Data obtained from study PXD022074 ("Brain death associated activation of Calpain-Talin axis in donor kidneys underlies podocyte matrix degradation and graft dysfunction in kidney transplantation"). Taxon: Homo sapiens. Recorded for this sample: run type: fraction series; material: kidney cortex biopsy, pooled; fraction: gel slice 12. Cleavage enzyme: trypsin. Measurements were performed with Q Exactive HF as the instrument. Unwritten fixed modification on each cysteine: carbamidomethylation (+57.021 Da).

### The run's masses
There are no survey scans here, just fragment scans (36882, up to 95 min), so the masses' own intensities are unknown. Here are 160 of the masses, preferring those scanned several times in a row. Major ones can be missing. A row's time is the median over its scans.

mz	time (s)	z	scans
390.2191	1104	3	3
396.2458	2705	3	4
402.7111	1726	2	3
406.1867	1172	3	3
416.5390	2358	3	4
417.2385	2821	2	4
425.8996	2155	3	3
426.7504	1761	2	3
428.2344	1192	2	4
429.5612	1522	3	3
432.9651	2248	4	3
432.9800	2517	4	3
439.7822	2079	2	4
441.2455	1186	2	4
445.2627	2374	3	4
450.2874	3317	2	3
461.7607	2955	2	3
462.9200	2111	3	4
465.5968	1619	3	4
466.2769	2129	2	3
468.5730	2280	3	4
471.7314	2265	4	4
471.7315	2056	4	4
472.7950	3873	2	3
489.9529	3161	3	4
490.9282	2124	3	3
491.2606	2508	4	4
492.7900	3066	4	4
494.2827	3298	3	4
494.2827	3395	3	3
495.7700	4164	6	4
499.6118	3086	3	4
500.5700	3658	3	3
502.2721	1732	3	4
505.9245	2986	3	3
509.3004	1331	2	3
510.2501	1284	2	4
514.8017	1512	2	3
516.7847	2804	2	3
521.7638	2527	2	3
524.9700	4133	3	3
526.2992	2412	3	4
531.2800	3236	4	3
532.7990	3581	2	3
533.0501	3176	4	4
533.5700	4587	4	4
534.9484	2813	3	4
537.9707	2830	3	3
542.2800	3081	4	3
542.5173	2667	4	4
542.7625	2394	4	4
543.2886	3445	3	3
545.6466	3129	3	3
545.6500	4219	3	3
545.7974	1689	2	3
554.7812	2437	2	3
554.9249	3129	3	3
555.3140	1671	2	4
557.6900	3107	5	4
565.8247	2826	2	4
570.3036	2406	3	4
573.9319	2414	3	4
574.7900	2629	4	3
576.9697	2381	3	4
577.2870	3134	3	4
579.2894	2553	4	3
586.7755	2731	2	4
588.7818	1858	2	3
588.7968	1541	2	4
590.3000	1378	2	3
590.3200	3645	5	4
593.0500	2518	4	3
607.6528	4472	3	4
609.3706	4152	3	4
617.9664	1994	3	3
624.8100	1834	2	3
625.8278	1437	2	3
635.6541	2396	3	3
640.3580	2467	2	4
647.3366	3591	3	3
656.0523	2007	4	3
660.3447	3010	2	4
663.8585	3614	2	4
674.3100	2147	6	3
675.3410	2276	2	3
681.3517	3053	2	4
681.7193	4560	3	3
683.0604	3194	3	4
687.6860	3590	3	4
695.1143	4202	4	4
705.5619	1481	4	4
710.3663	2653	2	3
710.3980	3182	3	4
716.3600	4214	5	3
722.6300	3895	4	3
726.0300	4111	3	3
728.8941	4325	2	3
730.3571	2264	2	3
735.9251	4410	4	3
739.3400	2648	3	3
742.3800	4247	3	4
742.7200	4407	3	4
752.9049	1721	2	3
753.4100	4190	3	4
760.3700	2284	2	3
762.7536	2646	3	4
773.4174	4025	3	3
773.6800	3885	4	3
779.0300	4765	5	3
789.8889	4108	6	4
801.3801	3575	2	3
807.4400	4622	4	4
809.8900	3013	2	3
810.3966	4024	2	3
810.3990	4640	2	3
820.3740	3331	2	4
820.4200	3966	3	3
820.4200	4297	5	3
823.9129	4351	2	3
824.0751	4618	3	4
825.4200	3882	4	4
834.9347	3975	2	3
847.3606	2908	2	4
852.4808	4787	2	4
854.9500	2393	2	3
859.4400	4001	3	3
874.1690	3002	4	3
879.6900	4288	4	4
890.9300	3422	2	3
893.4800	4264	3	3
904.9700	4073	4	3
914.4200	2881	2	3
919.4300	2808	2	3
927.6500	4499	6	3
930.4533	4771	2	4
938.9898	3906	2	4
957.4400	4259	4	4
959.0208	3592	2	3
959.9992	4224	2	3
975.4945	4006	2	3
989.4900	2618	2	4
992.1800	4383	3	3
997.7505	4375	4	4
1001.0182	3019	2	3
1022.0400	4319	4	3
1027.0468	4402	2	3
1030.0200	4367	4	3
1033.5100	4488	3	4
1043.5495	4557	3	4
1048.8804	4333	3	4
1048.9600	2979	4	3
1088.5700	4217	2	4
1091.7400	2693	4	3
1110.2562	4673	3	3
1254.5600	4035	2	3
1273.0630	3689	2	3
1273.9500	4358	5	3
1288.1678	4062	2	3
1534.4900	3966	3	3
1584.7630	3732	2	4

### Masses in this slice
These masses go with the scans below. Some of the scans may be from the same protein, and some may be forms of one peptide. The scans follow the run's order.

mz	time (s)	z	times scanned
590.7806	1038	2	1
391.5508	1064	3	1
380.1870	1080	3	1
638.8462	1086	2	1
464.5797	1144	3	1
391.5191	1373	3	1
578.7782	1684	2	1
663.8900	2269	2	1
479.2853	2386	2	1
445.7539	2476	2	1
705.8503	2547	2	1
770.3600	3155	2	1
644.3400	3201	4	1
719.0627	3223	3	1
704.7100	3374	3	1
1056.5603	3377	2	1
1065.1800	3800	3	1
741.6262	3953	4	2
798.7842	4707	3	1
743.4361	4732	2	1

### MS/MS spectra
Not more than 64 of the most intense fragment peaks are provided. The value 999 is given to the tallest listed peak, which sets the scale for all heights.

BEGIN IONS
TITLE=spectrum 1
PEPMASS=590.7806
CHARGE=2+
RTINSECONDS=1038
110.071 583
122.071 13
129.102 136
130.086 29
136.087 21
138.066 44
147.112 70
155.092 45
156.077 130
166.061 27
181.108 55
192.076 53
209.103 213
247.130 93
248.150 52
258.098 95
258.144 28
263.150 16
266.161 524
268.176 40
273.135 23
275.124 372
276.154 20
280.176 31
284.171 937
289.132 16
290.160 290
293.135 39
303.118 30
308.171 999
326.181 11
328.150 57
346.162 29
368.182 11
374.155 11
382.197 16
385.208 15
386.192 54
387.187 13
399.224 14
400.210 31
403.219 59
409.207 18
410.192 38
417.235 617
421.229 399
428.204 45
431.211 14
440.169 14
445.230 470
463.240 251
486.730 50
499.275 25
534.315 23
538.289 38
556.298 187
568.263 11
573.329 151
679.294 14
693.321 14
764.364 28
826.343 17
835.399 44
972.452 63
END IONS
Assigned peaks: y1 +K at 147.112, y2 +E at 276.154, y5 +CKE at 693.321, y6 +A at 764.364, y7 +A at 835.399, y8 +H at 972.452, y8^2 at 486.730, b2 +AH at 209.103, b3 +H at 346.162, y1-H2O at 129.102, y1-NH3 at 130.086, y2-H2O at 258.144, y3-H2O at 387.187, b3-H2O at 328.150, a2 at 181.108, H immonium at 110.071
Likeliest peptide: AHHAACKEEK
Match probability: 0.99
Protein: Protein kinase C and casein kinase substrate in neurons protein 2 (PACSIN2, Q9UNF0)

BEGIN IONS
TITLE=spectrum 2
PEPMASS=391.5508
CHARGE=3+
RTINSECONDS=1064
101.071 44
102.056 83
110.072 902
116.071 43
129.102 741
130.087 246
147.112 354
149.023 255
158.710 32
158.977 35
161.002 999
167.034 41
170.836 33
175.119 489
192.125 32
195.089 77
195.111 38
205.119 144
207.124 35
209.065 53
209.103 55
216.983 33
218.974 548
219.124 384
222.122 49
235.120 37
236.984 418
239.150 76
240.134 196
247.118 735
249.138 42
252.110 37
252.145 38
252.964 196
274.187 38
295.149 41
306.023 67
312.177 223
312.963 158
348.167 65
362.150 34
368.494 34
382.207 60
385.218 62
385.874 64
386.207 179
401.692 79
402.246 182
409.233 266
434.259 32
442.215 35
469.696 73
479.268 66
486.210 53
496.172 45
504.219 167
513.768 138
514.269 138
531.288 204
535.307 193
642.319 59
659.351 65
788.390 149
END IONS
Assigned peaks: y1 +R at 175.119, y2 +V at 274.187, y3 +Q at 402.246, y4 +E at 531.288, y5 +Q at 659.351, y6 +E at 788.390, b6^2 at 386.207, y3-NH3 at 385.218, y5-NH3 at 642.319, y8-H2O^2 at 513.768, b2-H2O at 239.150, b2-NH3 at 240.134, b4-NH3^2 at 249.138, prec-NH3^3 at 385.874, Q immonium at 101.071, E immonium at 102.056, y8-H2O^2 M+1 at 514.269
Likeliest peptide: KQKEQEQVR
Match probability: 0.99
Protein: WAS protein family homolog 2 (WASH2P, Q6VEQ5) (or a close relative)

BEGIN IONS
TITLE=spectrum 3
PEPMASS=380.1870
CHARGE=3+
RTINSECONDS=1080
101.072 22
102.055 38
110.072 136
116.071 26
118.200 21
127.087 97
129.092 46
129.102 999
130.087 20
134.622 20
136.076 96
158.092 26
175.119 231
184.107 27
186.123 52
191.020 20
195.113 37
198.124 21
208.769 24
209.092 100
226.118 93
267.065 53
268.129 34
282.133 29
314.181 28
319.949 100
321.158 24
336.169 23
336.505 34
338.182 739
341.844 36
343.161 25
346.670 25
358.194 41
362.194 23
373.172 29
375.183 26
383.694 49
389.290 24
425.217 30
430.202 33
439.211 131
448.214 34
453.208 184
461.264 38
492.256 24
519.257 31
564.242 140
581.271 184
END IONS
Assigned peaks: y1 +R at 175.119, y2 +Y at 338.182, y3 +D at 453.208, y4 +Q at 581.271, y6^2 +GK at 383.694, y7^2 +E at 448.214, y8^3 +K at 341.844, b3 +DKE at 373.172, y1-NH3 at 158.092, y2-NH3 at 321.158, y4-NH3 at 564.242, y4-H2O^2 at 282.133, y5-NH3^2 at 346.670, y6-NH3^2 at 375.183, y7-H2O^2 at 439.211, b2-H2O at 226.118, int. GK at 186.123, int. GKQ at 314.181, Q immonium at 101.072, E immonium at 102.055, Y immonium at 136.076
Likeliest peptide: DKEGKQDYR
Match probability: 0.98
Protein: Glutamyl-tRNA(Gln) amidotransferase subunit B, mitochondrial (GATB, O75879)

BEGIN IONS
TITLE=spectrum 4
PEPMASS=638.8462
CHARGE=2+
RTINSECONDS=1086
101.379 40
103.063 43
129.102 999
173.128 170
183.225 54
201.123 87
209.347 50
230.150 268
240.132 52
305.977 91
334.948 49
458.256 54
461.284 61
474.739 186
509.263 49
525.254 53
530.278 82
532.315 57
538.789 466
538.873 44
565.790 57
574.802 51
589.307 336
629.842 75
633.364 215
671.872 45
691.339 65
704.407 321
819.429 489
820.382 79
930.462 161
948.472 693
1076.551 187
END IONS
Assigned peaks: y4 at 461.284, y5 +A at 532.315, y6 +T at 633.364, y7 +A at 704.407, y8 +D at 819.429, y9 +E at 948.472, y9^2 at 474.739, y10 +K at 1076.551, y10^2 at 538.789, y11^2 +T at 589.307, b2 +VT at 201.123, b4 +KE at 458.256, b11^2 at 565.790, y1-H2O at 129.102, y9-H2O at 930.462, y10-NH3^2 at 530.278, a2 at 173.128, prec-H2O^2 at 629.842, int. TK at 230.150
Likeliest peptide: VTKEDATAGTRK
Match probability: 0.99
Protein: Dihydropyrimidinase (DPYS, Q14117)

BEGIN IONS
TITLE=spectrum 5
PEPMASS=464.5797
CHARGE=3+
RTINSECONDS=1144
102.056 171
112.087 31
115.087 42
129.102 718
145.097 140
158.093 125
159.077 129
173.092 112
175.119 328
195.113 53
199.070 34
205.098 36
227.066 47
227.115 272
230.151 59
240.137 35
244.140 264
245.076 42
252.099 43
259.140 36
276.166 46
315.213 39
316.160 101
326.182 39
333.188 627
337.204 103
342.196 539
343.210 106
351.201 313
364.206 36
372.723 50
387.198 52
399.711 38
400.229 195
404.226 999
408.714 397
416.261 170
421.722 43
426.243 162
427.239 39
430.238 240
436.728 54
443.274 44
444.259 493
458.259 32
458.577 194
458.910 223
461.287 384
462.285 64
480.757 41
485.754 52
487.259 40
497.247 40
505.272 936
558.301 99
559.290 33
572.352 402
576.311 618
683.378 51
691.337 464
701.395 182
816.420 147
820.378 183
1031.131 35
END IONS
Assigned peaks: y1 +R at 175.119, y2 +T at 276.166, y3 +G at 333.188, y4 +A at 404.226, y5 +T at 505.272, y6 +A at 576.311, y7 +D at 691.337, y8 +E at 820.378, b2 +SR at 244.140, b3 +V at 343.210, b4 +T at 444.259, b5 +K at 572.352, b6 +E at 701.395, b6^2 at 351.201, b7 +D at 816.420, b7^2 at 408.714, y1-NH3 at 158.093, y2-NH3 at 259.140, y3-NH3 at 316.160, y4-NH3 at 387.198, y5-H2O at 487.259, y6-H2O at 558.301, b2-NH3 at 227.115, b3-NH3 at 326.182, b4-H2O at 426.243, b6-H2O at 683.378, b6-H2O^2 at 342.196, b7-H2O^2 at 399.711, b9-H2O^2 at 485.754, a3 at 315.213, a4 at 416.261, prec-H2O^3 at 458.577, int. AT-CO at 145.097, int. GT at 159.077, int. AT at 173.092, int. ED-H2O at 227.066, int. TK at 230.151, int. ED at 245.076, int. VTKE at 458.259, E immonium at 102.056, R-NH3 immonium at 112.087, prec-H2O^3 M+1 at 458.910
Likeliest peptide: SRVTKEDATAGTR
Match probability: 0.99
Protein: Dihydropyrimidinase (DPYS, Q14117)

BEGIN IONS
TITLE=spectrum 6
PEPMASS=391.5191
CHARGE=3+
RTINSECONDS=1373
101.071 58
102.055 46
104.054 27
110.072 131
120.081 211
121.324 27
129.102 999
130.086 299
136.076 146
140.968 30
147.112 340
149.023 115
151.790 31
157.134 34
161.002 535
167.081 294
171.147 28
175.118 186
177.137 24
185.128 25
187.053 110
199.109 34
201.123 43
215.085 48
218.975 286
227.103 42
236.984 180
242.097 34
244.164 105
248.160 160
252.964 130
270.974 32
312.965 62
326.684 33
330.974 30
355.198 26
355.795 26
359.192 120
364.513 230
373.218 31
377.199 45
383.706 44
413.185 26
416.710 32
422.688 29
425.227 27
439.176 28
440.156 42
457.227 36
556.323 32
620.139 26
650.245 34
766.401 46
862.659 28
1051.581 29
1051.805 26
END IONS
Assigned peaks: y1 +K at 147.112, y2 +T at 248.160, y3 +E at 377.199, y5^2 +FK at 326.684, y6^2 +G at 355.198, y7 +G at 766.401, y7^2 at 383.706, y8^2 +M(+15.99) at 457.227, y1-H2O at 129.102, y1-NH3 at 130.086, y3-H2O at 359.192, y8-CH4SO^2 at 425.227, b2-H2O at 242.097, b6-H2O at 650.245, a1 at 101.071, E immonium at 102.055, M immonium at 104.054, F immonium at 120.081
Likeliest peptide: QMM(+15.99)GGFKETK
Match probability: 0.98
Protein: Protein kinase C and casein kinase substrate in neurons protein 2 (PACSIN2, Q9UNF0)

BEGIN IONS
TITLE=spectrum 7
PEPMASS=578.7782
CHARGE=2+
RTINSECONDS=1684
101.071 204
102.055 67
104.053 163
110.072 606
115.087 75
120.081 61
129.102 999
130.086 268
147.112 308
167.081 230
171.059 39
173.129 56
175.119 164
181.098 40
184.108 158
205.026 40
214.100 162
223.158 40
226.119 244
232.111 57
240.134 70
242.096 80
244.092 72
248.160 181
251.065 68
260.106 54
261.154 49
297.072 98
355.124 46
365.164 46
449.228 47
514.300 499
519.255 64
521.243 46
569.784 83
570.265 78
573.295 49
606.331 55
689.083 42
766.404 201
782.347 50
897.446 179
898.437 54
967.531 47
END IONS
Compared with scan 6, the neutral mass is about 15.99 Da lighter. Shared peaks include that scan's y1, y2 and y7. Moved by the same mass, divided by the ion's charge: scan 6's y8^2 to 449.228.
Assigned peaks: y1 +K at 147.112, y2 +T at 248.160, y7 at 766.404, y8 +M at 897.446, y8^2 at 449.228, b2 +QM at 260.106, y1-H2O at 129.102, y1-NH3 at 130.086, b2-H2O at 242.096, a1 at 101.071, a2 at 232.111, prec-NH3^2 at 570.265, E immonium at 102.055, M immonium at 104.053, F immonium at 120.081
Likeliest peptide: QMMGGFKETK
Match probability: 0.90
Protein: Protein kinase C and casein kinase substrate in neurons protein 2 (PACSIN2, Q9UNF0)

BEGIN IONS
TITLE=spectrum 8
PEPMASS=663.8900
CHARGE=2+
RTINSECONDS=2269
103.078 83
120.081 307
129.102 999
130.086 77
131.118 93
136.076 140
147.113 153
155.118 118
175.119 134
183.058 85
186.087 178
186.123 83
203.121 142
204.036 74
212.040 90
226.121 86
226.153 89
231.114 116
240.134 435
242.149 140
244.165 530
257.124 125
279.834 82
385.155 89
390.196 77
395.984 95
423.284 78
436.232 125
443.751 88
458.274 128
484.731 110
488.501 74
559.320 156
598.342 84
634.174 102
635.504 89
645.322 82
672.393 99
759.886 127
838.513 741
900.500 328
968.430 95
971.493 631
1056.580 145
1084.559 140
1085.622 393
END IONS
Assigned peaks: y1 +R at 175.119, y4 +PVS at 458.274, y5 +T at 559.320, y6 +L at 672.393, y8 +DL at 900.500, y10 +GK at 1085.622, b2 +IQ at 242.149, y11-H2O^2 at 598.342
Likeliest peptide: IQGKDLLTPVSR
Match probability: 0.99
Protein: Alpha-ketoglutarate-dependent dioxygenase FTO (FTO, Q9C0B1)

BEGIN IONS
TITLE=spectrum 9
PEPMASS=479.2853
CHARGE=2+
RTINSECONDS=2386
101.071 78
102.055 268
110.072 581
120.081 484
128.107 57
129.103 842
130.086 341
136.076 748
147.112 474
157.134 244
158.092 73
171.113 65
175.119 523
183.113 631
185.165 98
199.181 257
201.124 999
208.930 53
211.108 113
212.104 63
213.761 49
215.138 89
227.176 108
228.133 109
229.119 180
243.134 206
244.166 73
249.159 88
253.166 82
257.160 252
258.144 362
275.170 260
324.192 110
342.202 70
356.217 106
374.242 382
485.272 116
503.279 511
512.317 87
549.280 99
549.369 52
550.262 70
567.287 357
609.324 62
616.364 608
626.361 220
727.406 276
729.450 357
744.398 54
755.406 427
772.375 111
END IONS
Assigned peaks: y1 +K at 147.112, y2 +Q at 275.170, y3 +V at 374.242, y4 +E at 503.279, y5 +L at 616.364, y6 +L at 729.450, b2 +EV at 229.119, b3 +L at 342.202, y1-H2O at 129.103, y1-NH3 at 130.086, y2-H2O at 257.160, y2-NH3 at 258.144, y4-H2O at 485.272, b2-H2O at 211.108, b3-H2O at 324.192, a1 at 102.055, a2 at 201.124, int. LL-CO at 199.181, int. LE-CO at 215.138, int. LL at 227.176, int. VQ at 228.133, int. LE at 243.134, int. LLE at 356.217, Q immonium at 101.071
Likeliest peptide: EVLLEVQK
Match probability: 0.99
Protein: Protein kinase C and casein kinase substrate in neurons protein 2 (PACSIN2, Q9UNF0)

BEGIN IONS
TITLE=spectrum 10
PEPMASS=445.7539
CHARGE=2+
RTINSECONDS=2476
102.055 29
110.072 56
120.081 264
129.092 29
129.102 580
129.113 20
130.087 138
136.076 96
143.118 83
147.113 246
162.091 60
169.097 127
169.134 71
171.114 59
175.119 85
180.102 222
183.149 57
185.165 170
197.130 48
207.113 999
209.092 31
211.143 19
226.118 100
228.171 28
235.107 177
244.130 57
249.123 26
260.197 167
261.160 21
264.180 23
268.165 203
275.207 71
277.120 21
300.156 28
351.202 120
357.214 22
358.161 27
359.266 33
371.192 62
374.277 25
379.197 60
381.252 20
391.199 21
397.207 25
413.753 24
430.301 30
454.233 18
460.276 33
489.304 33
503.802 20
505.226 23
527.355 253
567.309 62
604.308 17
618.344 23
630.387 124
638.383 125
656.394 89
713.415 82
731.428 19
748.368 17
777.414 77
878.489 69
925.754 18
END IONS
Assigned peaks: y1 +K at 147.113, y2 +L at 260.197, y3 +V at 359.266, y4 +A at 430.301, y5 +P at 527.355, y5^2 at 264.180, y6 +E at 656.394, b2 +SF at 235.107, y1-H2O at 129.102, y1-NH3 at 130.087, y6-H2O at 638.383, a2 at 207.113, int. AV-CO at 143.118, int. PA at 169.097, int. AV at 171.114, int. FE-CO at 249.123, int. PAV at 268.165, int. FE at 277.120, int. PAVL at 381.252, int. EPAV at 397.207, E immonium at 102.055, F immonium at 120.081
Likeliest peptide: SFEPAVLK
Match probability: 0.99
Protein: Alpha-ketoglutarate-dependent dioxygenase FTO (FTO, Q9C0B1)

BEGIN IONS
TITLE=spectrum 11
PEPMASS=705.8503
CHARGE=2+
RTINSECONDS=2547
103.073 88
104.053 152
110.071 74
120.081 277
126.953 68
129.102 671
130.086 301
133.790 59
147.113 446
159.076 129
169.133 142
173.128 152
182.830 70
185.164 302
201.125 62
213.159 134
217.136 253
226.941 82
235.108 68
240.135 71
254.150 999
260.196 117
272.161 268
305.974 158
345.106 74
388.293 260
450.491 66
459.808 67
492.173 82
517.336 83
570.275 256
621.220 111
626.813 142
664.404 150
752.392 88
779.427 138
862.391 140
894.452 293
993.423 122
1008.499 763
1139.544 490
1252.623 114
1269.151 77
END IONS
Assigned peaks: y1 +K at 147.113, y2 +I at 260.196, y3 +K at 388.293, y4 +E at 517.336, y5 +F at 664.404, y6 +D at 779.427, y7 +D at 894.452, y8 +N at 1008.499, y9 +M at 1139.544, y9^2 at 570.275, y10 +L at 1252.623, y10^2 at 626.813, b2 +AS at 159.076, b3 +L at 272.161, y1-H2O at 129.102, y1-NH3 at 130.086, b3-H2O at 254.150, int. SL-CO at 173.128, int. SL at 201.125, int. NDD at 345.106, int. NDDF at 492.173, M immonium at 104.053, F immonium at 120.081
Likeliest peptide: ASLMNDDFEKIK
Match probability: 0.99
Protein: Protein kinase C and casein kinase substrate in neurons protein 2 (PACSIN2, Q9UNF0)

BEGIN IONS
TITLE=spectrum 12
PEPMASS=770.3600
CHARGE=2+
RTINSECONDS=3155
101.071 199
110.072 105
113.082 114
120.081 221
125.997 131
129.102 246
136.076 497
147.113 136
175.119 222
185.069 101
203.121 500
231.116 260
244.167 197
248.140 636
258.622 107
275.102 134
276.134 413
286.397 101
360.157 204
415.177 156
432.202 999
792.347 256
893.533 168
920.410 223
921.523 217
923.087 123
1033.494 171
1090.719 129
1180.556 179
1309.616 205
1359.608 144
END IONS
Assigned peaks: y1 +R at 175.119, y3 +PC at 432.202, y6 +CTV at 792.347, y7 +Q at 920.410, y8 +L at 1033.494, y9 +F at 1180.556, y10 +E at 1309.616, b2 +MV at 231.116, b3 +E at 360.157, y3-NH3 at 415.177, a2 at 203.121, Q immonium at 101.071, F immonium at 120.081
Likeliest peptide: MVEFLQCTVPCR
Match probability: 0.99
Protein: 60S ribosomal export protein NMD3 (NMD3, Q96D46)

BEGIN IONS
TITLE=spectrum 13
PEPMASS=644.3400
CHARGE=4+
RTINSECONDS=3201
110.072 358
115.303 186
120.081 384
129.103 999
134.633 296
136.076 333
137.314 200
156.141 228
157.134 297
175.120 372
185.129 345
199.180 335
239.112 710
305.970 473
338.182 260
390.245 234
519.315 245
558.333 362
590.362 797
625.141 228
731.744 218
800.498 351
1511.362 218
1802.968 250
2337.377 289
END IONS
Assigned peaks: y1 +R at 175.120, y3 +SK at 390.245, y5 +SI at 590.362, y7 +PL at 800.498, b2 +TH at 239.112, b3 +V at 338.182, H immonium at 110.072, F immonium at 120.081
Likeliest peptide: THVMLGAETEEKLFDAPLSISKR via the M+2 peak
Match probability: 0.90
Protein: WAS protein family homolog 2 (WASH2P, Q6VEQ5) (or a close relative)

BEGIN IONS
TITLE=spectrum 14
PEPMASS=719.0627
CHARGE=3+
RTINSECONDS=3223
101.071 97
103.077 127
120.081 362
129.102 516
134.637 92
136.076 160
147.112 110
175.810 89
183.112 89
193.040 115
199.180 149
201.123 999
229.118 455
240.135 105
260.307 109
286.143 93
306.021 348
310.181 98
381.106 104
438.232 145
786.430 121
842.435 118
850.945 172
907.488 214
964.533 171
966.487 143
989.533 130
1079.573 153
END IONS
Assigned peaks: y1 +K at 147.112, y4 +AGY at 438.232, y9 at 966.487, y10 +L at 1079.573, y14^2 at 786.430, y15^2 +E at 850.945, y16^2 +L at 907.488, b2 +EV at 229.118, y1-H2O at 129.102, y15-NH3^2 at 842.435, a2 at 201.123, Q immonium at 101.071, Y immonium at 136.076
Likeliest peptide: EVLLEVQKHLDLSNVAGYK
Match probability: 0.99
Protein: Protein kinase C and casein kinase substrate in neurons protein 2 (PACSIN2, Q9UNF0)

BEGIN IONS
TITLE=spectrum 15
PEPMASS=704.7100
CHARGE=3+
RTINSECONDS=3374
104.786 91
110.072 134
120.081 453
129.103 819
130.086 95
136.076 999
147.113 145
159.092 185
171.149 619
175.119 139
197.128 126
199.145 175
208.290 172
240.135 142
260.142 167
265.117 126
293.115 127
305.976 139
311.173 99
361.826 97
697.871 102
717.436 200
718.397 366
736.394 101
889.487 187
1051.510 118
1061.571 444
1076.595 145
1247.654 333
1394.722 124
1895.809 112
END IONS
Assigned peaks: y1 +R at 175.119, y6 at 717.436, y8 +GD at 889.487, y10 +TA at 1061.571, y12 +SV at 1247.654, y13 +F at 1394.722, y13^2 at 697.871, b2 +VV at 199.145, a2 at 171.149, int. YE-CO at 265.117, int. YE at 293.115, F immonium at 120.081, Y immonium at 136.076
Likeliest peptide: VVYEAGVFSVTAGDGKFIPR
Match probability: 0.90
Protein: Dihydropyrimidinase (DPYS, Q14117)

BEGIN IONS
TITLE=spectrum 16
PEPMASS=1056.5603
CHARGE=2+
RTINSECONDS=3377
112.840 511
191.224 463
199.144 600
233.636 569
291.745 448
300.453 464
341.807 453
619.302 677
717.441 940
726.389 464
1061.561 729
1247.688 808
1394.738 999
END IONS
The same neutral mass as scan 15, in a different charge state and at about the same time. The peaks in common include that scan's b2, y6, y10 and y13.
Assigned peaks: y6 at 717.441, y10 at 1061.561, y12 +SV at 1247.688, y13 +F at 1394.738, b2 +VV at 199.144, b6 at 619.302
Likeliest peptide: VVYEAGVFSVTAGDGKFIPR
Match probability: 0.90
Protein: Dihydropyrimidinase (DPYS, Q14117)

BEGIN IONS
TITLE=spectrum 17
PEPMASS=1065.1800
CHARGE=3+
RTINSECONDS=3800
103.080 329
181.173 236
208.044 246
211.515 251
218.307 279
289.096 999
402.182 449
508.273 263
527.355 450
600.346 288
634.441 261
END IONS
Assigned peaks: y5 at 527.355, b2 +CQ at 289.096, b3 +L at 402.182
Likeliest peptide: CQLALQNVCDDVDNDDVSLKSFEPAVLK via the M+1 peak
Match probability: 0.45
Lower-ranked matches: CQLALQN(+0.98)VCDDVDNDDVSLKSFEPAVLK (0.05); CQLALQNVCDDVDN(+0.98)DDVSLKSFEPAVLK (0.05)
Protein: Alpha-ketoglutarate-dependent dioxygenase FTO (FTO, Q9C0B1), if the peptide is right

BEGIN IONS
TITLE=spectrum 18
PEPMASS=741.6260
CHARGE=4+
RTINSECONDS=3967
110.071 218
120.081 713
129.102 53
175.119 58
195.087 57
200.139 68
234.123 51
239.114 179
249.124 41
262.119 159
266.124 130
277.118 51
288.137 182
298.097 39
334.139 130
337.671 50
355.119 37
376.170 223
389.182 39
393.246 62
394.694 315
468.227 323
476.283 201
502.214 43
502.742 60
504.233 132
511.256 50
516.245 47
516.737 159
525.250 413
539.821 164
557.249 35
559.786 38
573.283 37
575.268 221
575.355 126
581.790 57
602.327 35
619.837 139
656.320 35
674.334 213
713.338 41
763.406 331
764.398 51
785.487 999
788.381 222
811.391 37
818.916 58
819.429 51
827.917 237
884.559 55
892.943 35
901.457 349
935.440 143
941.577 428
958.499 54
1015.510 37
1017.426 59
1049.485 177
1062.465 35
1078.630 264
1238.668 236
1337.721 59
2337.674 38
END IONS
Assigned peaks: y1 +R at 175.119, y4 +TIS at 476.283, y5 +V at 575.355, y7 +PL at 785.487, y7^2 at 393.246, y8 +V at 884.559, y9 +G at 941.577, y10 +H at 1078.630, y10^2 at 539.821, y11 +C at 1238.668, y11^2 at 619.837, y12 +V at 1337.721, y14^2 +GM at 763.406, y15^2 +E at 827.917, y16^2 +F at 901.457, b2 +TH at 239.114, b3 +H at 376.170, b4 +Q at 504.233, b5 +A at 575.268, b5^2 at 288.137, b6 +V at 674.334, b6^2 at 337.671, b7 +N at 788.381, b7^2 at 394.694, b8 +F at 935.440, b8^2 at 468.227, b9 +N at 1049.485, b9^2 at 525.250, b10^2 +I at 581.790, y15-H2O^2 at 818.916, y16-NH3^2 at 892.943, b6-H2O at 656.320, b9-H2O^2 at 516.245, b9-NH3^2 at 516.737, b10-NH3^2 at 573.283, int. HG at 195.087, int. NF-CO at 234.123, int. FE-CO at 249.124, int. NF at 262.119, int. HQ at 266.124, int. FE at 277.118, int. CH at 298.097, int. FEG at 334.139, int. CHG at 355.119, H immonium at 110.071, F immonium at 120.081
Likeliest peptide: THHQAVNFNIFEGMVCHGVPLVTISR
Match probability: 0.99
Protein: Dihydropyrimidinase (DPYS, Q14117)

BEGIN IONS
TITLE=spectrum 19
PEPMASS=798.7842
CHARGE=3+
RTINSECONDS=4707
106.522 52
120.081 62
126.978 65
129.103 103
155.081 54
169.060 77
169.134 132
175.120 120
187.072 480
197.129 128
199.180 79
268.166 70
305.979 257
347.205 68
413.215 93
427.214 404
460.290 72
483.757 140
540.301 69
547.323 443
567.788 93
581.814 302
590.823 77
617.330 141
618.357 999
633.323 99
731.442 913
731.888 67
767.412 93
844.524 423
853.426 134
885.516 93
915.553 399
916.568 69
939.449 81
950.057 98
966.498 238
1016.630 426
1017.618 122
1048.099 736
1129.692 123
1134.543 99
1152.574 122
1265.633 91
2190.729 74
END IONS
Assigned peaks: y1 +R at 175.120, y3 +TA at 347.205, y4 +L at 460.290, y5 +S at 547.323, y6 +A at 618.357, y7 +L at 731.442, y8 +I at 844.524, y9 +A at 915.553, y11 +LT at 1129.692, y16^2 at 885.516, y19^2 +PVE at 1048.099, b2 +EG at 187.072, b10 at 1152.574, b11 +I at 1265.633, b11^2 at 633.323, b2-H2O at 169.060, b10-H2O at 1134.543, b10-H2O^2 at 567.788, b13-NH3^2 at 731.888, b14-NH3^2 at 767.412, int. PV-CO at 169.134, int. PV at 197.129, int. GLP at 268.166
Likeliest peptide: EGLPVEQRNEILTAILASLTAR
Match probability: 0.99
Protein: Alpha-ketoglutarate-dependent dioxygenase FTO (FTO, Q9C0B1)

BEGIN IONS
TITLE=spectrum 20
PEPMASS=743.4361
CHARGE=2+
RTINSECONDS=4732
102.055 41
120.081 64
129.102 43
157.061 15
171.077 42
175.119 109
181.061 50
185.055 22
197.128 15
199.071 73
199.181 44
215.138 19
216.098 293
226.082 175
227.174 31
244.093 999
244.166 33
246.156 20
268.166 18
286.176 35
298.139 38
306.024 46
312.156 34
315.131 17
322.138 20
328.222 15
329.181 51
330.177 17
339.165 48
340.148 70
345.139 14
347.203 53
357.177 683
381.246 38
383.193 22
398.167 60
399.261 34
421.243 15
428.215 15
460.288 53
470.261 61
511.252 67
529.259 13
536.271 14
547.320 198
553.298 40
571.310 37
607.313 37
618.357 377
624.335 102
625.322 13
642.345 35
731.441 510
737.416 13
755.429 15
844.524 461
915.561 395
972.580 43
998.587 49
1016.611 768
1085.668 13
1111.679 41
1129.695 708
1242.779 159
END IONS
Against scan 19, this peptide measures about 908.47 Da lighter. Recurring here: scan 19's y3, y4, y5, y6, y7, y8, y9 and y11. Moved by the same mass: that scan's b10 to 244.093 (b2 here).
Assigned peaks: y1 +R at 175.119, y2 +A at 246.156, y3 +T at 347.203, y4 +L at 460.288, y5 +S at 547.320, y6 +A at 618.357, y7 +L at 731.441, y8 +I at 844.524, y9 +A at 915.561, y10 +T at 1016.611, y11 +L at 1129.695, y12 +I at 1242.779, b2 +NE at 244.093, b3 +I at 357.177, b4 +L at 470.261, b5 +T at 571.310, b6 +A at 642.345, b7 +I at 755.429, y3-NH3 at 330.177, y11-H2O at 1111.679, b2-H2O at 226.082, b3-H2O at 339.165, b3-NH3 at 340.148, b5-H2O at 553.298, b6-H2O at 624.335, b6-NH3 at 625.322, b7-H2O at 737.416, a2 at 216.098, a3 at 329.181, int. LT-H2O at 197.128, int. IL-CO at 199.181, int. LT at 215.138, int. IL at 227.174, int. LTA-H2O at 268.166, int. LTA at 286.176, int. ILT at 328.222, int. ILTA at 399.261, E immonium at 102.055
Likeliest peptide: NEILTAILASLTAR
Match probability: 0.99
Protein: Alpha-ketoglutarate-dependent dioxygenase FTO (FTO, Q9C0B1)

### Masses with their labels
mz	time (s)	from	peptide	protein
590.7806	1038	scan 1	AHHAACKEEK	PACSIN2
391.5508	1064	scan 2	KQKEQEQVR	WASH2P (or a close relative)
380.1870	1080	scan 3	DKEGKQDYR	GATB
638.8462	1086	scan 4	VTKEDATAGTRK	DPYS
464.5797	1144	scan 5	SRVTKEDATAGTR	DPYS
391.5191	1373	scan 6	QMM(+15.99)GGFKETK	PACSIN2
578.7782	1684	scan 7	QMMGGFKETK	PACSIN2
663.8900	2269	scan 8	IQGKDLLTPVSR	FTO
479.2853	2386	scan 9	EVLLEVQK	PACSIN2
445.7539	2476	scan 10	SFEPAVLK	FTO
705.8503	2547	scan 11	ASLMNDDFEKIK	PACSIN2
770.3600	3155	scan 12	MVEFLQCTVPCR	NMD3
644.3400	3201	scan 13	THVMLGAETEEKLFDAPLSISKR via the M+2 peak	WASH2P (or a close relative)
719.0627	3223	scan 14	EVLLEVQKHLDLSNVAGYK	PACSIN2
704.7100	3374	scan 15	VVYEAGVFSVTAGDGKFIPR	DPYS
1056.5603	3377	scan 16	VVYEAGVFSVTAGDGKFIPR	DPYS
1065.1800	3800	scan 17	CQLALQNVCDDVDNDDVSLKSFEPAVLK via the M+1 peak (only a guess)	FTO, if the peptide is right
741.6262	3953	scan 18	THHQAVNFNIFEGMVCHGVPLVTISR	DPYS
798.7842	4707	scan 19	EGLPVEQRNEILTAILASLTAR	FTO
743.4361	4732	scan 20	NEILTAILASLTAR	FTO

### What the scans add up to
- Scans 1, 6, 7, 9, 11 and 14: 5 peptides of Protein kinase C and casein kinase substrate in neurons protein 2 (PACSIN2, Q9UNF0). These scans cover residues 102-113, 123-132, 158-167 and 246-264 of its 486 residues.
- Scans 2 and 13: 2 peptides of WAS protein family homolog 2 (WASH2P, Q6VEQ5). These scans cover residues 199-221 and 392-400 of its 465 residues. Each could also come from a close relative.
- Scans 4, 5, 15, 16 and 18: 4 peptides of Dihydropyrimidinase (DPYS, Q14117). These scans cover residues 418-443, 446-465 and 502-515 of its 519 residues.
- Scans 8, 10, 19 and 20: 4 peptides of Alpha-ketoglutarate-dependent dioxygenase FTO (FTO, Q9C0B1). These scans cover residues 85-96, 358-365 and 424-445 of its 505 residues. Scan 17 may belong here too.